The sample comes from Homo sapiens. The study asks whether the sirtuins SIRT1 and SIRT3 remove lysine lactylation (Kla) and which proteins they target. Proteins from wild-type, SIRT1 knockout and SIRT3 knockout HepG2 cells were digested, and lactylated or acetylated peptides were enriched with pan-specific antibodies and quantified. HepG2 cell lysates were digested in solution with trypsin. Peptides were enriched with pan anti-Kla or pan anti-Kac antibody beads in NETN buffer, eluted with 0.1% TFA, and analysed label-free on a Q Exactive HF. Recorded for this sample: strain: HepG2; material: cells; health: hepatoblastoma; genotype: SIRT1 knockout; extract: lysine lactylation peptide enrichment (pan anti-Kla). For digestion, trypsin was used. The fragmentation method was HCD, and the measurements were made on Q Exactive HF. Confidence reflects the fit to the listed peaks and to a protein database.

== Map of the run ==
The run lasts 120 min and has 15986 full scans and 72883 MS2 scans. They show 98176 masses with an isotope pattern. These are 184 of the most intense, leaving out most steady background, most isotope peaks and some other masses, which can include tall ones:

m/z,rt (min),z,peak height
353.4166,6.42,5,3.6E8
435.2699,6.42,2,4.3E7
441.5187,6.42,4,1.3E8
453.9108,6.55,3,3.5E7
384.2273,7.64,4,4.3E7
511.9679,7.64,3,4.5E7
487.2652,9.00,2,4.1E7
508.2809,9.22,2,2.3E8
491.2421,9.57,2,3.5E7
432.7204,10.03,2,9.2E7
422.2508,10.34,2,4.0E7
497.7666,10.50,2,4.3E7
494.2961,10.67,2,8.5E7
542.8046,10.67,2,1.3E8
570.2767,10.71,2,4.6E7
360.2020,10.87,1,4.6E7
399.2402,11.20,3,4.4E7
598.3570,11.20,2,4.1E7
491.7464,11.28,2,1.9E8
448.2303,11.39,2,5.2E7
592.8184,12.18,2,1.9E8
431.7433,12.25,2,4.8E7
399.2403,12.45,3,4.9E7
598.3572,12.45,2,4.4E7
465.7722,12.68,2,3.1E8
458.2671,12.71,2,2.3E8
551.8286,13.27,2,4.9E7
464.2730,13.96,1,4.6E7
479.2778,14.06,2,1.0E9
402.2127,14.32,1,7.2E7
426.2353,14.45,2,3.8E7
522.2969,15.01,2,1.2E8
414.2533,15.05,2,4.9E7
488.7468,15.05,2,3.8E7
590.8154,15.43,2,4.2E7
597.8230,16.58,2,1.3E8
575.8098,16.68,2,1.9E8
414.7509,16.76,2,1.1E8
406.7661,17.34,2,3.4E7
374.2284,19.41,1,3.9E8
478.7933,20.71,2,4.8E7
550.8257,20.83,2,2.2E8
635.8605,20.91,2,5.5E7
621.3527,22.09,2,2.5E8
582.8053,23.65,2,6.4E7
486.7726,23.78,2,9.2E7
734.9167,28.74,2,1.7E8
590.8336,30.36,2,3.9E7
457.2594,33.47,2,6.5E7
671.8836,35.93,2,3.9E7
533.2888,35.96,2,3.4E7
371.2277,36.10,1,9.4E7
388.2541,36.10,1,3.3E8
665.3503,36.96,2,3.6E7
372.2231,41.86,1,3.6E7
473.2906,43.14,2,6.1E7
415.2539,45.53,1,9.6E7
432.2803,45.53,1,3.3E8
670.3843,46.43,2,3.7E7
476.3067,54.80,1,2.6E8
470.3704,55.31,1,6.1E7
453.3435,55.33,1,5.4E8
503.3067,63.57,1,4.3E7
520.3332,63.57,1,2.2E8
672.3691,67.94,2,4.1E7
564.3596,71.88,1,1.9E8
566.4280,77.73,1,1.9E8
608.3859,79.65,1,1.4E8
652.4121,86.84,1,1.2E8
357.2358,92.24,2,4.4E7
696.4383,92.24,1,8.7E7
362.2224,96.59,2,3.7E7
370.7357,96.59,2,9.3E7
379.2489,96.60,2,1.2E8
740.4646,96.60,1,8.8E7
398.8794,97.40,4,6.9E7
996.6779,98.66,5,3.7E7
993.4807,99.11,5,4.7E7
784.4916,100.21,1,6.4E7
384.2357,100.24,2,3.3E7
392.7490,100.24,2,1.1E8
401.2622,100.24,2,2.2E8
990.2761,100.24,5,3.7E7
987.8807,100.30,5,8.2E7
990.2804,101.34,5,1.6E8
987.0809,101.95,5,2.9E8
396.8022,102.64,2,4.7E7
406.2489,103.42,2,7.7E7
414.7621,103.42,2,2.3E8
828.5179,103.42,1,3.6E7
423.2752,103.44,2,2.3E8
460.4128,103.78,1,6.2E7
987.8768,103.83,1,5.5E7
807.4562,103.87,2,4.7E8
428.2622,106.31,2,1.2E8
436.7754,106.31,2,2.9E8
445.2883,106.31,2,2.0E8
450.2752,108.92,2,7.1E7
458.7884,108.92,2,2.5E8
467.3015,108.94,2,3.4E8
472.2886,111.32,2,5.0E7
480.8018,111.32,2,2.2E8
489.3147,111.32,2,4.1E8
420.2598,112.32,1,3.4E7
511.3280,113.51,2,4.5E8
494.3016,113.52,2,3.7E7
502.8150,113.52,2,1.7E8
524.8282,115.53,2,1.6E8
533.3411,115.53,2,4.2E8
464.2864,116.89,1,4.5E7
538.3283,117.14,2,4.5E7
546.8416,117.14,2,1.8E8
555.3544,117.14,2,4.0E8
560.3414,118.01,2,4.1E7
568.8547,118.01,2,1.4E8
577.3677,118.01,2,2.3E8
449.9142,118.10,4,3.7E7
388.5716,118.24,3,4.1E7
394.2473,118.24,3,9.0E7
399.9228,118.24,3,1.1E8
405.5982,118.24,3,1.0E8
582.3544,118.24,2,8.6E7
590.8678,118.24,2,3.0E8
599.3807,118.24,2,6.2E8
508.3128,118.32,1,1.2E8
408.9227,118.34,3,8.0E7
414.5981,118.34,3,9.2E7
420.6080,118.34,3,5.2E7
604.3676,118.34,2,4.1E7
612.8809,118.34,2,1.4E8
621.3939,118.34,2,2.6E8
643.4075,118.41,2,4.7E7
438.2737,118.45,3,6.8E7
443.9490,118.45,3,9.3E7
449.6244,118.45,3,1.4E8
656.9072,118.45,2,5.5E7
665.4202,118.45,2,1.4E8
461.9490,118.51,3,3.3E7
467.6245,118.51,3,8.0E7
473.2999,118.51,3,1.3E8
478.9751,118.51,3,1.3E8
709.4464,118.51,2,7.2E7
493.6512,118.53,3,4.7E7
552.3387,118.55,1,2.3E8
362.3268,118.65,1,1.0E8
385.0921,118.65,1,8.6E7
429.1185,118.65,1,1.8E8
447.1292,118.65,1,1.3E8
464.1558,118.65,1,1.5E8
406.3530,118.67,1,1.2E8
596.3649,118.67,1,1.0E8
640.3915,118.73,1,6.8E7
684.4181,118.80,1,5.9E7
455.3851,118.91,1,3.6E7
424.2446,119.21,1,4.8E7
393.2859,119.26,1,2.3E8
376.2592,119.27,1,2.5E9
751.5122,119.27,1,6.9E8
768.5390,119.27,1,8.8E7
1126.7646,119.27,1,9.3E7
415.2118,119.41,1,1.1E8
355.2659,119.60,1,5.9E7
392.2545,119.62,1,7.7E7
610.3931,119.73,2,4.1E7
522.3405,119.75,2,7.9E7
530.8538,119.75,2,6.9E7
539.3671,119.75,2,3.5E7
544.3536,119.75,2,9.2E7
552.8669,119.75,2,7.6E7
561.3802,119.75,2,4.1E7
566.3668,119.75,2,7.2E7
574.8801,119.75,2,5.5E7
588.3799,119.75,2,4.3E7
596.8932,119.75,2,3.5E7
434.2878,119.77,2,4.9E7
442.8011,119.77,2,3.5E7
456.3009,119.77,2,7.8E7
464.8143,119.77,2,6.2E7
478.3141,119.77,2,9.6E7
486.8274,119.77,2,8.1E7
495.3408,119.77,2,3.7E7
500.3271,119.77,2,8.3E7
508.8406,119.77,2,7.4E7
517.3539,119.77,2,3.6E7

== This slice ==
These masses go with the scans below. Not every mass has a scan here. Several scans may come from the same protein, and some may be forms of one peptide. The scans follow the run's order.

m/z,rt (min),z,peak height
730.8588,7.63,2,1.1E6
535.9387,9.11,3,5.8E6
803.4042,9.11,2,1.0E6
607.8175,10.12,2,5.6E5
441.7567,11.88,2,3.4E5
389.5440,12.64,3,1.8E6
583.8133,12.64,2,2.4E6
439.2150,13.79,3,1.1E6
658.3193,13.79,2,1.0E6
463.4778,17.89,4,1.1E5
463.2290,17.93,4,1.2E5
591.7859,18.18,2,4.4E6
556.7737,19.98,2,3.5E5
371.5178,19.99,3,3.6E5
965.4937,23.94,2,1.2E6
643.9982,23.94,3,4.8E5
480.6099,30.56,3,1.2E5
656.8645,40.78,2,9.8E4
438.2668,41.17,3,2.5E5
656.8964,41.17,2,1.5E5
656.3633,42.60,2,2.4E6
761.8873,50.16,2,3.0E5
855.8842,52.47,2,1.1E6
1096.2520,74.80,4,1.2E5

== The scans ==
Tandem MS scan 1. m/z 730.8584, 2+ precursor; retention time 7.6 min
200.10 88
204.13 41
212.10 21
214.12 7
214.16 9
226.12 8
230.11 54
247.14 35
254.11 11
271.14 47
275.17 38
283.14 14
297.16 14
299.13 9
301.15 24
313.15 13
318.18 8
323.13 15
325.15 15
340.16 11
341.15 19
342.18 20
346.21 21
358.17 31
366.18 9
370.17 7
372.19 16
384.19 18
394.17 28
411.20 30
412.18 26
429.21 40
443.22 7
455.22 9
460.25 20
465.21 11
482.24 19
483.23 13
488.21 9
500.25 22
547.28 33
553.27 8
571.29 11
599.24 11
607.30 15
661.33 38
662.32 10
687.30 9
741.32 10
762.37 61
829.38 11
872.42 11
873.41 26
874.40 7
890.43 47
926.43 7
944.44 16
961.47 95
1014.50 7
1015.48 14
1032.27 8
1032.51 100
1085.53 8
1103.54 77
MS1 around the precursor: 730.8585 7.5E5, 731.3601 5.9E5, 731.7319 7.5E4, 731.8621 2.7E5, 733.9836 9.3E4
Fragment matches:
int AQ 200.10
y2 204.13
b3-18 212.10
int AAA 214.12
b3 230.11
int AAQ 271.14
y3 275.17
int AQT-18 283.14
int AQT 301.15
b4-18 340.16
b4-17 341.15
int AAQA 342.18
y4 346.21
b4 358.17
int AAQT 372.19
b5-18 411.20
b5-17 412.18
b5 429.21
y5-17 443.22
y5 460.25
b6-18 482.24
b6 500.25
y6 547.28
b7 571.29
y13-18^2 607.30
y7 661.33
y8 762.37
y9-18 872.42
y9-17 873.41
y9 890.43
y10-17 944.44
y10 961.47
y11-18 1014.50
y11-17 1015.48
y11 1032.51
y12-18 1085.53
y12 1103.54
What it could be:
1. SAAQAAAQTNSNAAGK - very strong, 99%

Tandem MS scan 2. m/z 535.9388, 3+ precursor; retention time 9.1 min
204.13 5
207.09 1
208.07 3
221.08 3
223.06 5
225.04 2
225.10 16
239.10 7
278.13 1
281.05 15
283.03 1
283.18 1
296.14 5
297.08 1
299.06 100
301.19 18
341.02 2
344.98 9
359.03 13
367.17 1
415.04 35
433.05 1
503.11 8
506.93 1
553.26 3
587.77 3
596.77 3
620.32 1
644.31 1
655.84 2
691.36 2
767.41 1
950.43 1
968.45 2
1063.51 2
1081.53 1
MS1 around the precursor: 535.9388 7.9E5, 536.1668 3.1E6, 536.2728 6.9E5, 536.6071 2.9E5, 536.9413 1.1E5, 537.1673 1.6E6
Fragment matches:
y2 204.13
b2-18 207.09
b2 225.10
b3-18 278.13
y3-18 283.18
b3 296.14
y3 301.19
b4 367.17
y14^3 506.93
b10^2 553.26
b11-18^2 587.77
b11^2 596.77
y11^2 620.32
b12-18^2 644.31
y12^2 655.84
y13^2 691.36
y7 767.41
What it could be:
1. SHAAGSK(+72.02)QHESIPGK - moderate, 70%
2. another sequence or form - very weak, 30%

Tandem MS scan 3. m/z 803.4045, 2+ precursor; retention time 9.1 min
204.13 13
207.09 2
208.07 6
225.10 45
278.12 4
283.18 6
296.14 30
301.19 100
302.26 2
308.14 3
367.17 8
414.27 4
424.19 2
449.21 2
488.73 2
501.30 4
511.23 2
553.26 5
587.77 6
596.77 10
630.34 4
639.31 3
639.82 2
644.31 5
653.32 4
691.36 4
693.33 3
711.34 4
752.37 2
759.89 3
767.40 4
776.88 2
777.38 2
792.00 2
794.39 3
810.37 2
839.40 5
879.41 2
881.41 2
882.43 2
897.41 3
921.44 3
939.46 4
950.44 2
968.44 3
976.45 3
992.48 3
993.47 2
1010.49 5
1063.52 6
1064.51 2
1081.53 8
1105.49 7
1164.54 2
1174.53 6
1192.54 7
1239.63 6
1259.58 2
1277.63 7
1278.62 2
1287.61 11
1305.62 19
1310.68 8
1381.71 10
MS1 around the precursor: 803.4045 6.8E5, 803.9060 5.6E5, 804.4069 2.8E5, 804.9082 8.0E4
Fragment matches:
y2 204.13
b2-18 207.09
b2 225.10
b3-18 278.12
y3-18 283.18
b3 296.14
y3 301.19
b4 367.17
y4 414.27
b5 424.19
b9^2 488.73
y5 501.30
b6 511.23
b10^2 553.26
b11-18^2 587.77
b11^2 596.77
y6 630.34
b12-18^2 644.31
b12^2 653.32
y13^2 691.36
b7-18 693.33
b7 711.34
y14^2 759.89
y7 767.40
precursor-18^2 794.39
b8 839.40
b9 976.45
b10 1105.49
a11 1164.54
b11-18 1174.53
b11 1192.54
y11 1239.63
a12 1277.63
b12-18 1287.61
b12 1305.62
y12 1310.68
y13 1381.71
What it could be:
1. SHAAGSK(+72.02)QHESIPGK - moderate, 75%
2. another sequence or form - very weak, 25%

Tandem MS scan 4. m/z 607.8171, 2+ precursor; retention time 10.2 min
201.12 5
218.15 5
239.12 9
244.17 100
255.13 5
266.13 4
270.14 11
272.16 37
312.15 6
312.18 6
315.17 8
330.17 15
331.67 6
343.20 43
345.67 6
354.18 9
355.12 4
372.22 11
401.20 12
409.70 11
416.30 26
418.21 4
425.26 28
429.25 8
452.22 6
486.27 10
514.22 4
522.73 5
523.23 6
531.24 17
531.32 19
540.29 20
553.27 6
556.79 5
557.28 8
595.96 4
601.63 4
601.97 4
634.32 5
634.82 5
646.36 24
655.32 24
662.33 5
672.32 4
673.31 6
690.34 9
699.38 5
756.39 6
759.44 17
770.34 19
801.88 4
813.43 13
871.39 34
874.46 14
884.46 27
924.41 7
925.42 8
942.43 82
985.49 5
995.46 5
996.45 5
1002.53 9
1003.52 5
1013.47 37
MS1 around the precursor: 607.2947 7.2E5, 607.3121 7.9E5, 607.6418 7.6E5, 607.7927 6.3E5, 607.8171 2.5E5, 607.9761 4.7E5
Fragment matches:
y2-17 201.12
y2 218.15
b2-18 312.15
b2 330.17
y4 372.22
b3 401.20
y5 429.25
y6 486.27
y9 699.38
y10 756.39
y11 813.43
y12 884.46
What it could be:
1. K(+72.02)EAGGGGVGGPGAK at M+1 - weak, 40%
2. another sequence or form - weak, 60%

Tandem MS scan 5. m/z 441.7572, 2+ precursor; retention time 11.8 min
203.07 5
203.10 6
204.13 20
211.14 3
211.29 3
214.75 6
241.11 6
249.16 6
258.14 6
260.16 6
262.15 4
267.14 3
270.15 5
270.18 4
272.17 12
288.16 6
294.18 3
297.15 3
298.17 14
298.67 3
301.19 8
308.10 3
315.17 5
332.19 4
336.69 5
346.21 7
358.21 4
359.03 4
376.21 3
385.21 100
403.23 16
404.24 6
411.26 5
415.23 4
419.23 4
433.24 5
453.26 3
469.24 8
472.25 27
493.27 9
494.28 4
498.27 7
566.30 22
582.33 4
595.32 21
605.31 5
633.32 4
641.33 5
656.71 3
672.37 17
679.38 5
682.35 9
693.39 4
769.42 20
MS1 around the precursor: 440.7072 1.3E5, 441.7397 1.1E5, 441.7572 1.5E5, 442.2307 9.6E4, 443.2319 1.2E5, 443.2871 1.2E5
Fragment matches:
y2 204.13
b2 211.14
int K(+72.02)G 258.14
y3 301.19
int K(+72.02)GG 315.17
y7^2 336.69
y4 358.21
y8^2 385.21
b3 411.26
y5 415.23
precursor-17^2 433.24
int PK(+72.02)GGG 469.24
y6 472.25
int PK(+72.02)GGGP 566.30
b6 582.33
y7 672.37
b7 679.38
y8 769.42
What it could be:
1. LPK(+72.02)GGGPGK - strong, 90%

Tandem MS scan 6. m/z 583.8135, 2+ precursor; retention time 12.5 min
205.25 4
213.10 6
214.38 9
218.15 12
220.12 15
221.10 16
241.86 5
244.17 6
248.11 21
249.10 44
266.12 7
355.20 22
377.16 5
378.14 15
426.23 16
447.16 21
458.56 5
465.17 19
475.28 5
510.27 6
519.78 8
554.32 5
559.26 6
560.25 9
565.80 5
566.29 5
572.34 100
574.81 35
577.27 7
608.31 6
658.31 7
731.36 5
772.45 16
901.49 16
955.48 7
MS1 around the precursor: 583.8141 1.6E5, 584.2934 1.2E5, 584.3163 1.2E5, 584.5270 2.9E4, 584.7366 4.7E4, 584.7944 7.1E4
Fragment matches:
y2 218.15
b2-18 248.11
b2-17 249.10
b2 266.12
int PGK(+72.02) 355.20
b3-18 377.16
b3-17 378.14
int PGK(+72.02)A 426.23
b4-17 465.17
y4 475.28
y9^2 519.78
y5 572.34
precursor-18^2 574.81
b5-18 577.27
b7-18 731.36
y7 772.45
y8 901.49
What it could be:
1. QHESIPGK(+72.02)AK - moderate, 70%
2. another sequence or form - very weak, 30%

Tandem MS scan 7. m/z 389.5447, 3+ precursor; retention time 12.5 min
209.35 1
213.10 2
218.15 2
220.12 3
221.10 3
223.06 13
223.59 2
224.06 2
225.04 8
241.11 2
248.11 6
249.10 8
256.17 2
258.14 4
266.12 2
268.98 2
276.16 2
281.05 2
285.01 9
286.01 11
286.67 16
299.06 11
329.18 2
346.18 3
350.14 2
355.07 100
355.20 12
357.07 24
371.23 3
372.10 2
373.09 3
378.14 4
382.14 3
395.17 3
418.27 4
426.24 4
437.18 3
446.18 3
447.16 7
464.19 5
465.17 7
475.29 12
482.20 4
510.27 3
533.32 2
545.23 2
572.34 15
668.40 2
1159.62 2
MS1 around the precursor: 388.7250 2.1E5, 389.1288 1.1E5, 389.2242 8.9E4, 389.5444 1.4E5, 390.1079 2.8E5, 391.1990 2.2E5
Fragment matches:
y2 218.15
b2-18 248.11
b2-17 249.10
b2 266.12
y5^2 286.67
int GK(+72.02)A 329.18
int PGK(+72.02) 355.20
b3-17 378.14
b3 395.17
y3 418.27
int PGK(+72.02)A 426.24
b4-18 464.19
b4-17 465.17
y4 475.29
b4 482.20
y5 572.34
y6-17 668.40
What it could be:
1. QHESIPGK(+72.02)AK - moderate, 75%
2. another sequence or form - very weak, 25%

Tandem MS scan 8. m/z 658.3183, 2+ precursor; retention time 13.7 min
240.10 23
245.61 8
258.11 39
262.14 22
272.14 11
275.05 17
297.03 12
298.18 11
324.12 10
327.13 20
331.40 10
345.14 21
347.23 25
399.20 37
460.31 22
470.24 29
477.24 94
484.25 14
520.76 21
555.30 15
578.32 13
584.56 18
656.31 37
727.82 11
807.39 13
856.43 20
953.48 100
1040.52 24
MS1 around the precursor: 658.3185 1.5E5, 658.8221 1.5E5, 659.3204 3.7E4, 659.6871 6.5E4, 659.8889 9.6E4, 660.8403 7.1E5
Fragment matches:
b3-18 258.11
y2 262.14
int PK(+72.02) 298.18
b4-18 345.14
y3 399.20
y4 470.24
y7^2 477.24
int PK(+72.02)W 484.25
y8^2 520.76
int PK(+72.02)WA 555.30
y5 656.31
y6 856.43
y7 953.48
y8 1040.52
What it could be:
1. SSTSPK(+72.02)WAHDK - moderate, 75%
2. another sequence or form - very weak, 25%

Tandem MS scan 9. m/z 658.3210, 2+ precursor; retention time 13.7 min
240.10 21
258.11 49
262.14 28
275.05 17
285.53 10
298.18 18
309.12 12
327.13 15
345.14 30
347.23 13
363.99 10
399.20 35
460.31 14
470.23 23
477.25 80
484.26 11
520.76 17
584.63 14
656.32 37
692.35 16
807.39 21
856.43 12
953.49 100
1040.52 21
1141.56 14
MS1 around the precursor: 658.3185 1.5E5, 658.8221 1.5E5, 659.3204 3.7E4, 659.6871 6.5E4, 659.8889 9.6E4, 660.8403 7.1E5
Fragment matches:
b3-18 258.11
y2 262.14
b4-18 345.14
y3 399.20
y4 470.23
y7^2 477.25
int PK(+72.02)W 484.26
y8^2 520.76
y5 656.32
int PK(+72.02)WAH 692.35
y6 856.43
y7 953.49
y8 1040.52
y9 1141.56
What it could be:
1. SSTSPK(+72.02)WAHDK - moderate, 75%
2. another sequence or form - very weak, 25%

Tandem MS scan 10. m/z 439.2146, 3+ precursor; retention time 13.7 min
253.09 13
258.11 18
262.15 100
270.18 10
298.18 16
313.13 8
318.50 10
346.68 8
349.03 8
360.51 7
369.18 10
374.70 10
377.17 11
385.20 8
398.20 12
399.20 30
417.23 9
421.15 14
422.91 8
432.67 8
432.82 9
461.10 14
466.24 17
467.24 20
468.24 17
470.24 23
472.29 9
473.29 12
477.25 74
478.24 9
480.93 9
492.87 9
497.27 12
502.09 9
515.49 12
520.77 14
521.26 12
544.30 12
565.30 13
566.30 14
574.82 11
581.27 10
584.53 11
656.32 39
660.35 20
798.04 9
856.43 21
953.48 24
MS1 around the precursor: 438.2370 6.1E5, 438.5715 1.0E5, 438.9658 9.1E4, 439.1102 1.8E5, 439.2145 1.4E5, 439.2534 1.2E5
Fragment matches:
b3-18 258.11
y3 399.20
y7-18^2 468.24
y4 470.24
y7^2 477.25
y8^2 520.77
y5 656.32
y6 856.43
y7 953.48
What it could be:
1. SSTSPK(+72.02)WAHDK - moderate, 75%
2. another sequence or form - very weak, 25%

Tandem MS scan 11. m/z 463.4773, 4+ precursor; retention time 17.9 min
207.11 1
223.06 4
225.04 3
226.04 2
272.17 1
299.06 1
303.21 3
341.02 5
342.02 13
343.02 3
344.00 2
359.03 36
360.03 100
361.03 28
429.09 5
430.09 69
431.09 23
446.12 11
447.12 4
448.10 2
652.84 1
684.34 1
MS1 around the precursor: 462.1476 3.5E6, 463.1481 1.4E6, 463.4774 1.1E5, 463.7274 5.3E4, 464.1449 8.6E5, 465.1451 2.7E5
Fragment matches:
y2 303.21
y10^2 652.84
y5 684.34
What it could be:
1. SSFSHYSGLK(+72.02)HEDKR at M+1 - weak, 40%
2. another sequence or form - weak, 60%

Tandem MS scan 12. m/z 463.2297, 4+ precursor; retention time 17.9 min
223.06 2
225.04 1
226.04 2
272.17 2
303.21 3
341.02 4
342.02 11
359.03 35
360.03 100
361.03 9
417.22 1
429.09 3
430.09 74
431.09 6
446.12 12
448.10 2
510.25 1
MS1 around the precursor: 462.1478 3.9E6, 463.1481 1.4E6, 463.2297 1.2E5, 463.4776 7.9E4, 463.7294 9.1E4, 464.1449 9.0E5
Fragment matches: nothing assigned
What it could be: unassigned

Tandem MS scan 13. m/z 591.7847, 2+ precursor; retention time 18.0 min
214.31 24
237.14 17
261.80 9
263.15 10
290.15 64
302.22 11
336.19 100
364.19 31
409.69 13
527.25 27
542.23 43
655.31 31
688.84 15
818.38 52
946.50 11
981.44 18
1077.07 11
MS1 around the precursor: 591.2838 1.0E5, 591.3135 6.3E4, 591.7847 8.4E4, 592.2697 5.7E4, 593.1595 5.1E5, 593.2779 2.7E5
Fragment matches:
y2 290.15
a2 336.19
b2 364.19
y6^2 409.69
b3 527.25
y4 542.23
y5 655.31
y6 818.38
y7 981.44
What it could be:
1. K(+72.02)YYLHDDR at M+1 - strong, 90%

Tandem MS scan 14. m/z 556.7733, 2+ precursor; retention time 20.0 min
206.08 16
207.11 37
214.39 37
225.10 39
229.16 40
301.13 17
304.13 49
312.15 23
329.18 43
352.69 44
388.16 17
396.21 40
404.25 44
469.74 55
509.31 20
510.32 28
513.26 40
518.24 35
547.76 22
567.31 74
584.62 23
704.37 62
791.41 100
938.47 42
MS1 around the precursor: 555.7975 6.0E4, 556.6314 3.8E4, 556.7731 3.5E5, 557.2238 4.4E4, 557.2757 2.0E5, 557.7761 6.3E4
Fragment matches:
int SH 225.10
int HY 301.13
b3-18 304.13
y6^2 352.69
int SHY 388.16
y7^2 396.21
y4 404.25
y8^2 469.74
y9^2 513.26
precursor-18^2 547.76
y5 567.31
y6 704.37
y7 791.41
y8 938.47
What it could be:
1. SSFSHYSGLK - very strong, 99%

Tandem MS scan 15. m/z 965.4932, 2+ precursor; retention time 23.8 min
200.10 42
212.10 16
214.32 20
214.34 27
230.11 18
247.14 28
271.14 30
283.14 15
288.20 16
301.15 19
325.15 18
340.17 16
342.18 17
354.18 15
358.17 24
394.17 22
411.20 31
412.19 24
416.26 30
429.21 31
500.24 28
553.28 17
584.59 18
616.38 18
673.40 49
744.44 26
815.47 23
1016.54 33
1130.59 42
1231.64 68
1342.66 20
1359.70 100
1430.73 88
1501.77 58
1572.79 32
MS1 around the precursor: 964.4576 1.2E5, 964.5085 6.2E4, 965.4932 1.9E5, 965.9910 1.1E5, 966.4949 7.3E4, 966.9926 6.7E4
Against scan 1, this peptide measures about 469.27 Da heavier. Shared peaks include scan 1's b3, b4, b5 and b6. Moved by the same mass: scan 1's y2 to 673.40 (y5 here), y3 to 744.44 (y6 here), y4 to 815.47 (y7 here), y6 to 1016.54 (y9 here), y7 to 1130.59 (y10 here).
Fragment matches:
int AQ 200.10
b3-18 212.10
b3 230.11
int AAQ 271.14
int AQT-18 283.14
y2 288.20
int AQT 301.15
b4-18 340.17
int AAQA 342.18
b4 358.17
b5-18 411.20
b5-17 412.19
y3 416.26
b5 429.21
b6 500.24
b7-18 553.28
y4 616.38
y5 673.40
y6 744.44
y7 815.47
y9 1016.54
y10 1130.59
y11 1231.64
y12-17 1342.66
y12 1359.70
y13 1430.73
y14 1501.77
y15 1572.79
What it could be:
1. SAAQAAAQTNSNAAGK(+72.02)QLR - moderate, 75%
2. another sequence or form - very weak, 25%

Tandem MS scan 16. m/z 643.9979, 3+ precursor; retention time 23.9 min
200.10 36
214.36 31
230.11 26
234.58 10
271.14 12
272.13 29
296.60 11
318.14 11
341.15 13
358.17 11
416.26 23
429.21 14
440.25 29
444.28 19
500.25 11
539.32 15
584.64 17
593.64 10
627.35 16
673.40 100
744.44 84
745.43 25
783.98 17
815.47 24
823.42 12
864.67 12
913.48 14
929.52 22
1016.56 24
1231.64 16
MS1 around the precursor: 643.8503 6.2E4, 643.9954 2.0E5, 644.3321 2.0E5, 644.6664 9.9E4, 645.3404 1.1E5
Relative to scan 1, the neutral mass is about 469.27 Da heavier. Recurring here: scan 1's b3, b4, b5 and b6. Moved by the same mass: scan 1's y2 to 673.40 (y5 here), y3 to 744.44 (y6 here), y4 to 815.47 (y7 here), y5 to 929.52 (y8 here), y6 to 1016.56 (y9 here).
Fragment matches:
int AQ 200.10
b3 230.11
int AAQ 271.14
b4-17 341.15
b4 358.17
y3 416.26
b5 429.21
b6 500.25
y5 673.40
y6 744.44
y7 815.47
y8 929.52
y9 1016.56
y11 1231.64
What it could be:
1. SAAQAAAQTNSNAAGK(+72.02)QLR - moderate, 75%
2. another sequence or form - very weak, 25%

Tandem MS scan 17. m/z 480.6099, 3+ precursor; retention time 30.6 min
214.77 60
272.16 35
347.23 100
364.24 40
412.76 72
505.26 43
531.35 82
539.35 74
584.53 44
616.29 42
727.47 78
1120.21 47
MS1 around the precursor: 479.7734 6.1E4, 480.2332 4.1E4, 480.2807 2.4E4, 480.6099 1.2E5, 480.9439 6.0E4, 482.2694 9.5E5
Fragment matches:
y2 347.23
y6^2 364.24
y7^2 412.76
y4 531.35
b5 616.29
y6 727.47
What it could be:
1. KEETQPPVALK(+72.02)K - very weak, 35%
2. KEETQPPVALKK(+72.02) - very weak, 5%
3. another sequence or form - weak, 60%
Too few site-determining ions to place the modification firmly.

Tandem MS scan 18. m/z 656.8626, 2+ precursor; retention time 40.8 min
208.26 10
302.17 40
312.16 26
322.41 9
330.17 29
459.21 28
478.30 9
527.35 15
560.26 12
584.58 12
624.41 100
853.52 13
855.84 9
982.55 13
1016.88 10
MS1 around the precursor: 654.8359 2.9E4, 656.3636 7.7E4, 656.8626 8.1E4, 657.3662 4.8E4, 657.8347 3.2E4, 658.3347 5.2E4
Fragment matches:
a2 302.17
b2-18 312.16
b2 330.17
b3 459.21
int PPVAL 478.30
y5 527.35
y6 624.41
y8 853.52
y9 982.55
What it could be:
1. K(+72.02)EETQPPVALK at M+1 - strong, 90%

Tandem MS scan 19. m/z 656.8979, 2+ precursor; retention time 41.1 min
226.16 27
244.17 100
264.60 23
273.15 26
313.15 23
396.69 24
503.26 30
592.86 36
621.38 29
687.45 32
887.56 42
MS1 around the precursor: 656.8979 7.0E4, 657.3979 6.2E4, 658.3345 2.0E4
Fragment matches:
y2-18 226.16
y2 244.17
b4 313.15
y10^2 592.86
y11^2 621.38
y6 687.45
y7 887.56
What it could be:
1. AGPSLK(+72.02)TTLKPK - strong, 85%
2. another sequence or form - very weak, 15%

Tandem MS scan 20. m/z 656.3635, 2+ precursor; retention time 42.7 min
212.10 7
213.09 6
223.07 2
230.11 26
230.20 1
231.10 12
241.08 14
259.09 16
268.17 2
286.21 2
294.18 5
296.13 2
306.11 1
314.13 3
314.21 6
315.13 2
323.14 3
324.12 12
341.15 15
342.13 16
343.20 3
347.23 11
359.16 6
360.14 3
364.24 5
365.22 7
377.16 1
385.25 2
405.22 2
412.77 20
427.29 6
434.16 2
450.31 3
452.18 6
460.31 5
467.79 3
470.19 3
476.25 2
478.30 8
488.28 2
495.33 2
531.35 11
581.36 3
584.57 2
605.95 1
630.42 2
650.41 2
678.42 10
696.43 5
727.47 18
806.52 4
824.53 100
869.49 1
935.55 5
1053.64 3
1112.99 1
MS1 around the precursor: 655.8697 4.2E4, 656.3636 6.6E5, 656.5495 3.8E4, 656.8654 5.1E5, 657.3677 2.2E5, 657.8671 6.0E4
Fragment matches:
int TQ-18 212.10
int TQ 230.11
a2 231.10
b2-18 241.08
b2 259.09
int PVA 268.17
int LK(+72.02)-28 286.21
int PPV 294.18
int LK(+72.02) 314.21
int ETQ-18 341.15
b3-18 342.13
y2 347.23
int ETQ 359.16
b3 360.14
y6^2 364.24
int PPVA 365.22
int ALK(+72.02) 385.25
y7^2 412.77
y3 460.31
b4-18 470.19
int PPVAL 478.30
y4 531.35
int PVALK(+72.02) 581.36
y5 630.42
int PPVALK(+72.02) 678.42
y6 727.47
y7 824.53
y8-17 935.55
y9 1053.64
What it could be:
1. EETQPPVALK(+72.02)K - moderate, 70%
2. another sequence or form - very weak, 30%

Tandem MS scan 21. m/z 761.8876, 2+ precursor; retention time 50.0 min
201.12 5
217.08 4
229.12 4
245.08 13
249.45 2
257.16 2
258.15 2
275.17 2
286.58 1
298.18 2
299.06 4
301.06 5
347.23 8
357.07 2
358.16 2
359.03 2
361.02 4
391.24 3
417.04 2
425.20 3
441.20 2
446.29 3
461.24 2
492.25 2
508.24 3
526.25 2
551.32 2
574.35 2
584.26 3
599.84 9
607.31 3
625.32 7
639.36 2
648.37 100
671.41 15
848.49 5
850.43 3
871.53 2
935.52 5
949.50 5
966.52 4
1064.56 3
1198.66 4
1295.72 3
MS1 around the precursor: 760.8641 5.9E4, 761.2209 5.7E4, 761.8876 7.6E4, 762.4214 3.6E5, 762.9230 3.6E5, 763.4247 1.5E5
Fragment matches:
a2 217.08
b2 245.08
y2-18 257.16
y2-17 258.15
y2 275.17
b3 358.16
b4-18 441.20
y4 551.32
y6 848.49
y7 935.52
y8 1064.56
What it could be:
1. DELTESPK(+72.02)YIQK - moderate, 75%
2. another sequence or form - very weak, 25%

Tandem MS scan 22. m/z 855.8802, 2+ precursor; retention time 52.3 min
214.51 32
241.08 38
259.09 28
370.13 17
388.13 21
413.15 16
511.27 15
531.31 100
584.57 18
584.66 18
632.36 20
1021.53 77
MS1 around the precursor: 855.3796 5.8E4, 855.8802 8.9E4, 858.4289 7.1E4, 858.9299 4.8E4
Fragment matches:
b2-18 241.08
b2 259.09
b3-18 370.13
b3 388.13
y8^2 511.27
y4 531.31
y5 632.36
y8 1021.53
What it could be:
1. EEEWDPEYTPK(+72.02)SK at M+1 - very weak, 35%
2. EEEWDPEYTPKSK(+72.02) at M+1 - very weak, 5%
3. another sequence or form - weak, 60%
Too few site-determining ions to place the modification firmly.

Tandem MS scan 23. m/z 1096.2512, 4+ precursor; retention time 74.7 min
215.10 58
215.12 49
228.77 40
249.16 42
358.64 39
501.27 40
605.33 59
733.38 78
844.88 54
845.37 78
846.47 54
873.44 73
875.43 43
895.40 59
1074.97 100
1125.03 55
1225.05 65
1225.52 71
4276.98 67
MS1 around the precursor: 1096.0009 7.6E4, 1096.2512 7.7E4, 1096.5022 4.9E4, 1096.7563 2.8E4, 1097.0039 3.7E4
Fragment matches:
a2 249.16
b4 605.33
b5 733.38
y15^2 844.88
y15^2 iso1 845.37
b6 846.47
y8 873.44
y16^2 895.40
y19^2 1074.97
y22^2 1225.05
What it could be:
1. YIQK(+72.02)QISYNYSDLDQSNVTEETPEGEEHHPVADTENK at M+2 - very weak, 30%
2. YIQK(+72.02)QISYNYSDLDQSN(+0.98)VTEETPEGEEHHPVADTENK at M+1 - very weak, 5%
3. another sequence or form - moderate, 65%
Either deamidation, or the instrument picked a heavier isotope.

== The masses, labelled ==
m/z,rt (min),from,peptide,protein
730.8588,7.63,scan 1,SAAQAAAQTNSNAAGK,SERBP1
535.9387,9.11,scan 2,SHAAGSK(+72.02)QHESIPGK (uncertain),"IMUP, if the peptide is right"
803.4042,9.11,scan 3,SHAAGSK(+72.02)QHESIPGK (uncertain),"IMUP, if the peptide is right"
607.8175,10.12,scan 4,K(+72.02)EAGGGGVGGPGAK at M+1 (only a guess),"SERBP1, if the peptide is right"
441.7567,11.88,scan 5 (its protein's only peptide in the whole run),LPK(+72.02)GGGPGK,MZT2A (or a close relative) (rests on one peptide)
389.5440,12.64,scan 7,QHESIPGK(+72.02)AK (uncertain),"IMUP, if the peptide is right"
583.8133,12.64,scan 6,QHESIPGK(+72.02)AK (uncertain),"IMUP, if the peptide is right"
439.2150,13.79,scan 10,SSTSPK(+72.02)WAHDK (uncertain),"THRAP3, if the peptide is right"
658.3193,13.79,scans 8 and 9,SSTSPK(+72.02)WAHDK (uncertain),"THRAP3, if the peptide is right"
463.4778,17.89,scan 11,SSFSHYSGLK(+72.02)HEDKR at M+1 (only a guess),"SERBP1, if the peptide is right"
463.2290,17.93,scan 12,unknown,-
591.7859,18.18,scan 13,K(+72.02)YYLHDDR at M+1,THRAP3
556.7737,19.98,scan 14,SSFSHYSGLK,SERBP1
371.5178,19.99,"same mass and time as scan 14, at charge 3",SSFSHYSGLK,SERBP1
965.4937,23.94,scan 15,SAAQAAAQTNSNAAGK(+72.02)QLR (uncertain),"SERBP1, if the peptide is right"
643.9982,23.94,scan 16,SAAQAAAQTNSNAAGK(+72.02)QLR (uncertain),"SERBP1, if the peptide is right"
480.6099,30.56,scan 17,KEETQPPVALK(+72.02)K (only a guess),"SERBP1, if the peptide is right"
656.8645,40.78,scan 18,K(+72.02)EETQPPVALK at M+1,SERBP1
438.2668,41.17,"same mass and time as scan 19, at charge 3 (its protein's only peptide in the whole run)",AGPSLK(+72.02)TTLKPK,SINHCAF (rests on one peptide)
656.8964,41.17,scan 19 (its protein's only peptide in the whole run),AGPSLK(+72.02)TTLKPK,SINHCAF (rests on one peptide)
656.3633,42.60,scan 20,EETQPPVALK(+72.02)K (uncertain),"SERBP1, if the peptide is right"
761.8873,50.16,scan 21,DELTESPK(+72.02)YIQK (uncertain),"SERBP1, if the peptide is right"
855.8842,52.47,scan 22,EEEWDPEYTPK(+72.02)SK at M+1 (only a guess),"THRAP3 (or a close relative), if the peptide is right"
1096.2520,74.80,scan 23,YIQK(+72.02)QISYNYSDLDQSNVTEETPEGEEHHPVADTENK at M+2 (only a guess),"SERBP1, if the peptide is right"

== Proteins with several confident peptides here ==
- Scans 1, 14 and 18: 3 peptides of SERPINE1 mRNA-binding protein 1 (SERBP1, Q8NC51). These scans cover residues 53-68, 92-102 and 202-211 of its 408 residues. Scans 4, 11, 15, 16, 17, 20, 21 and 23 may belong here too.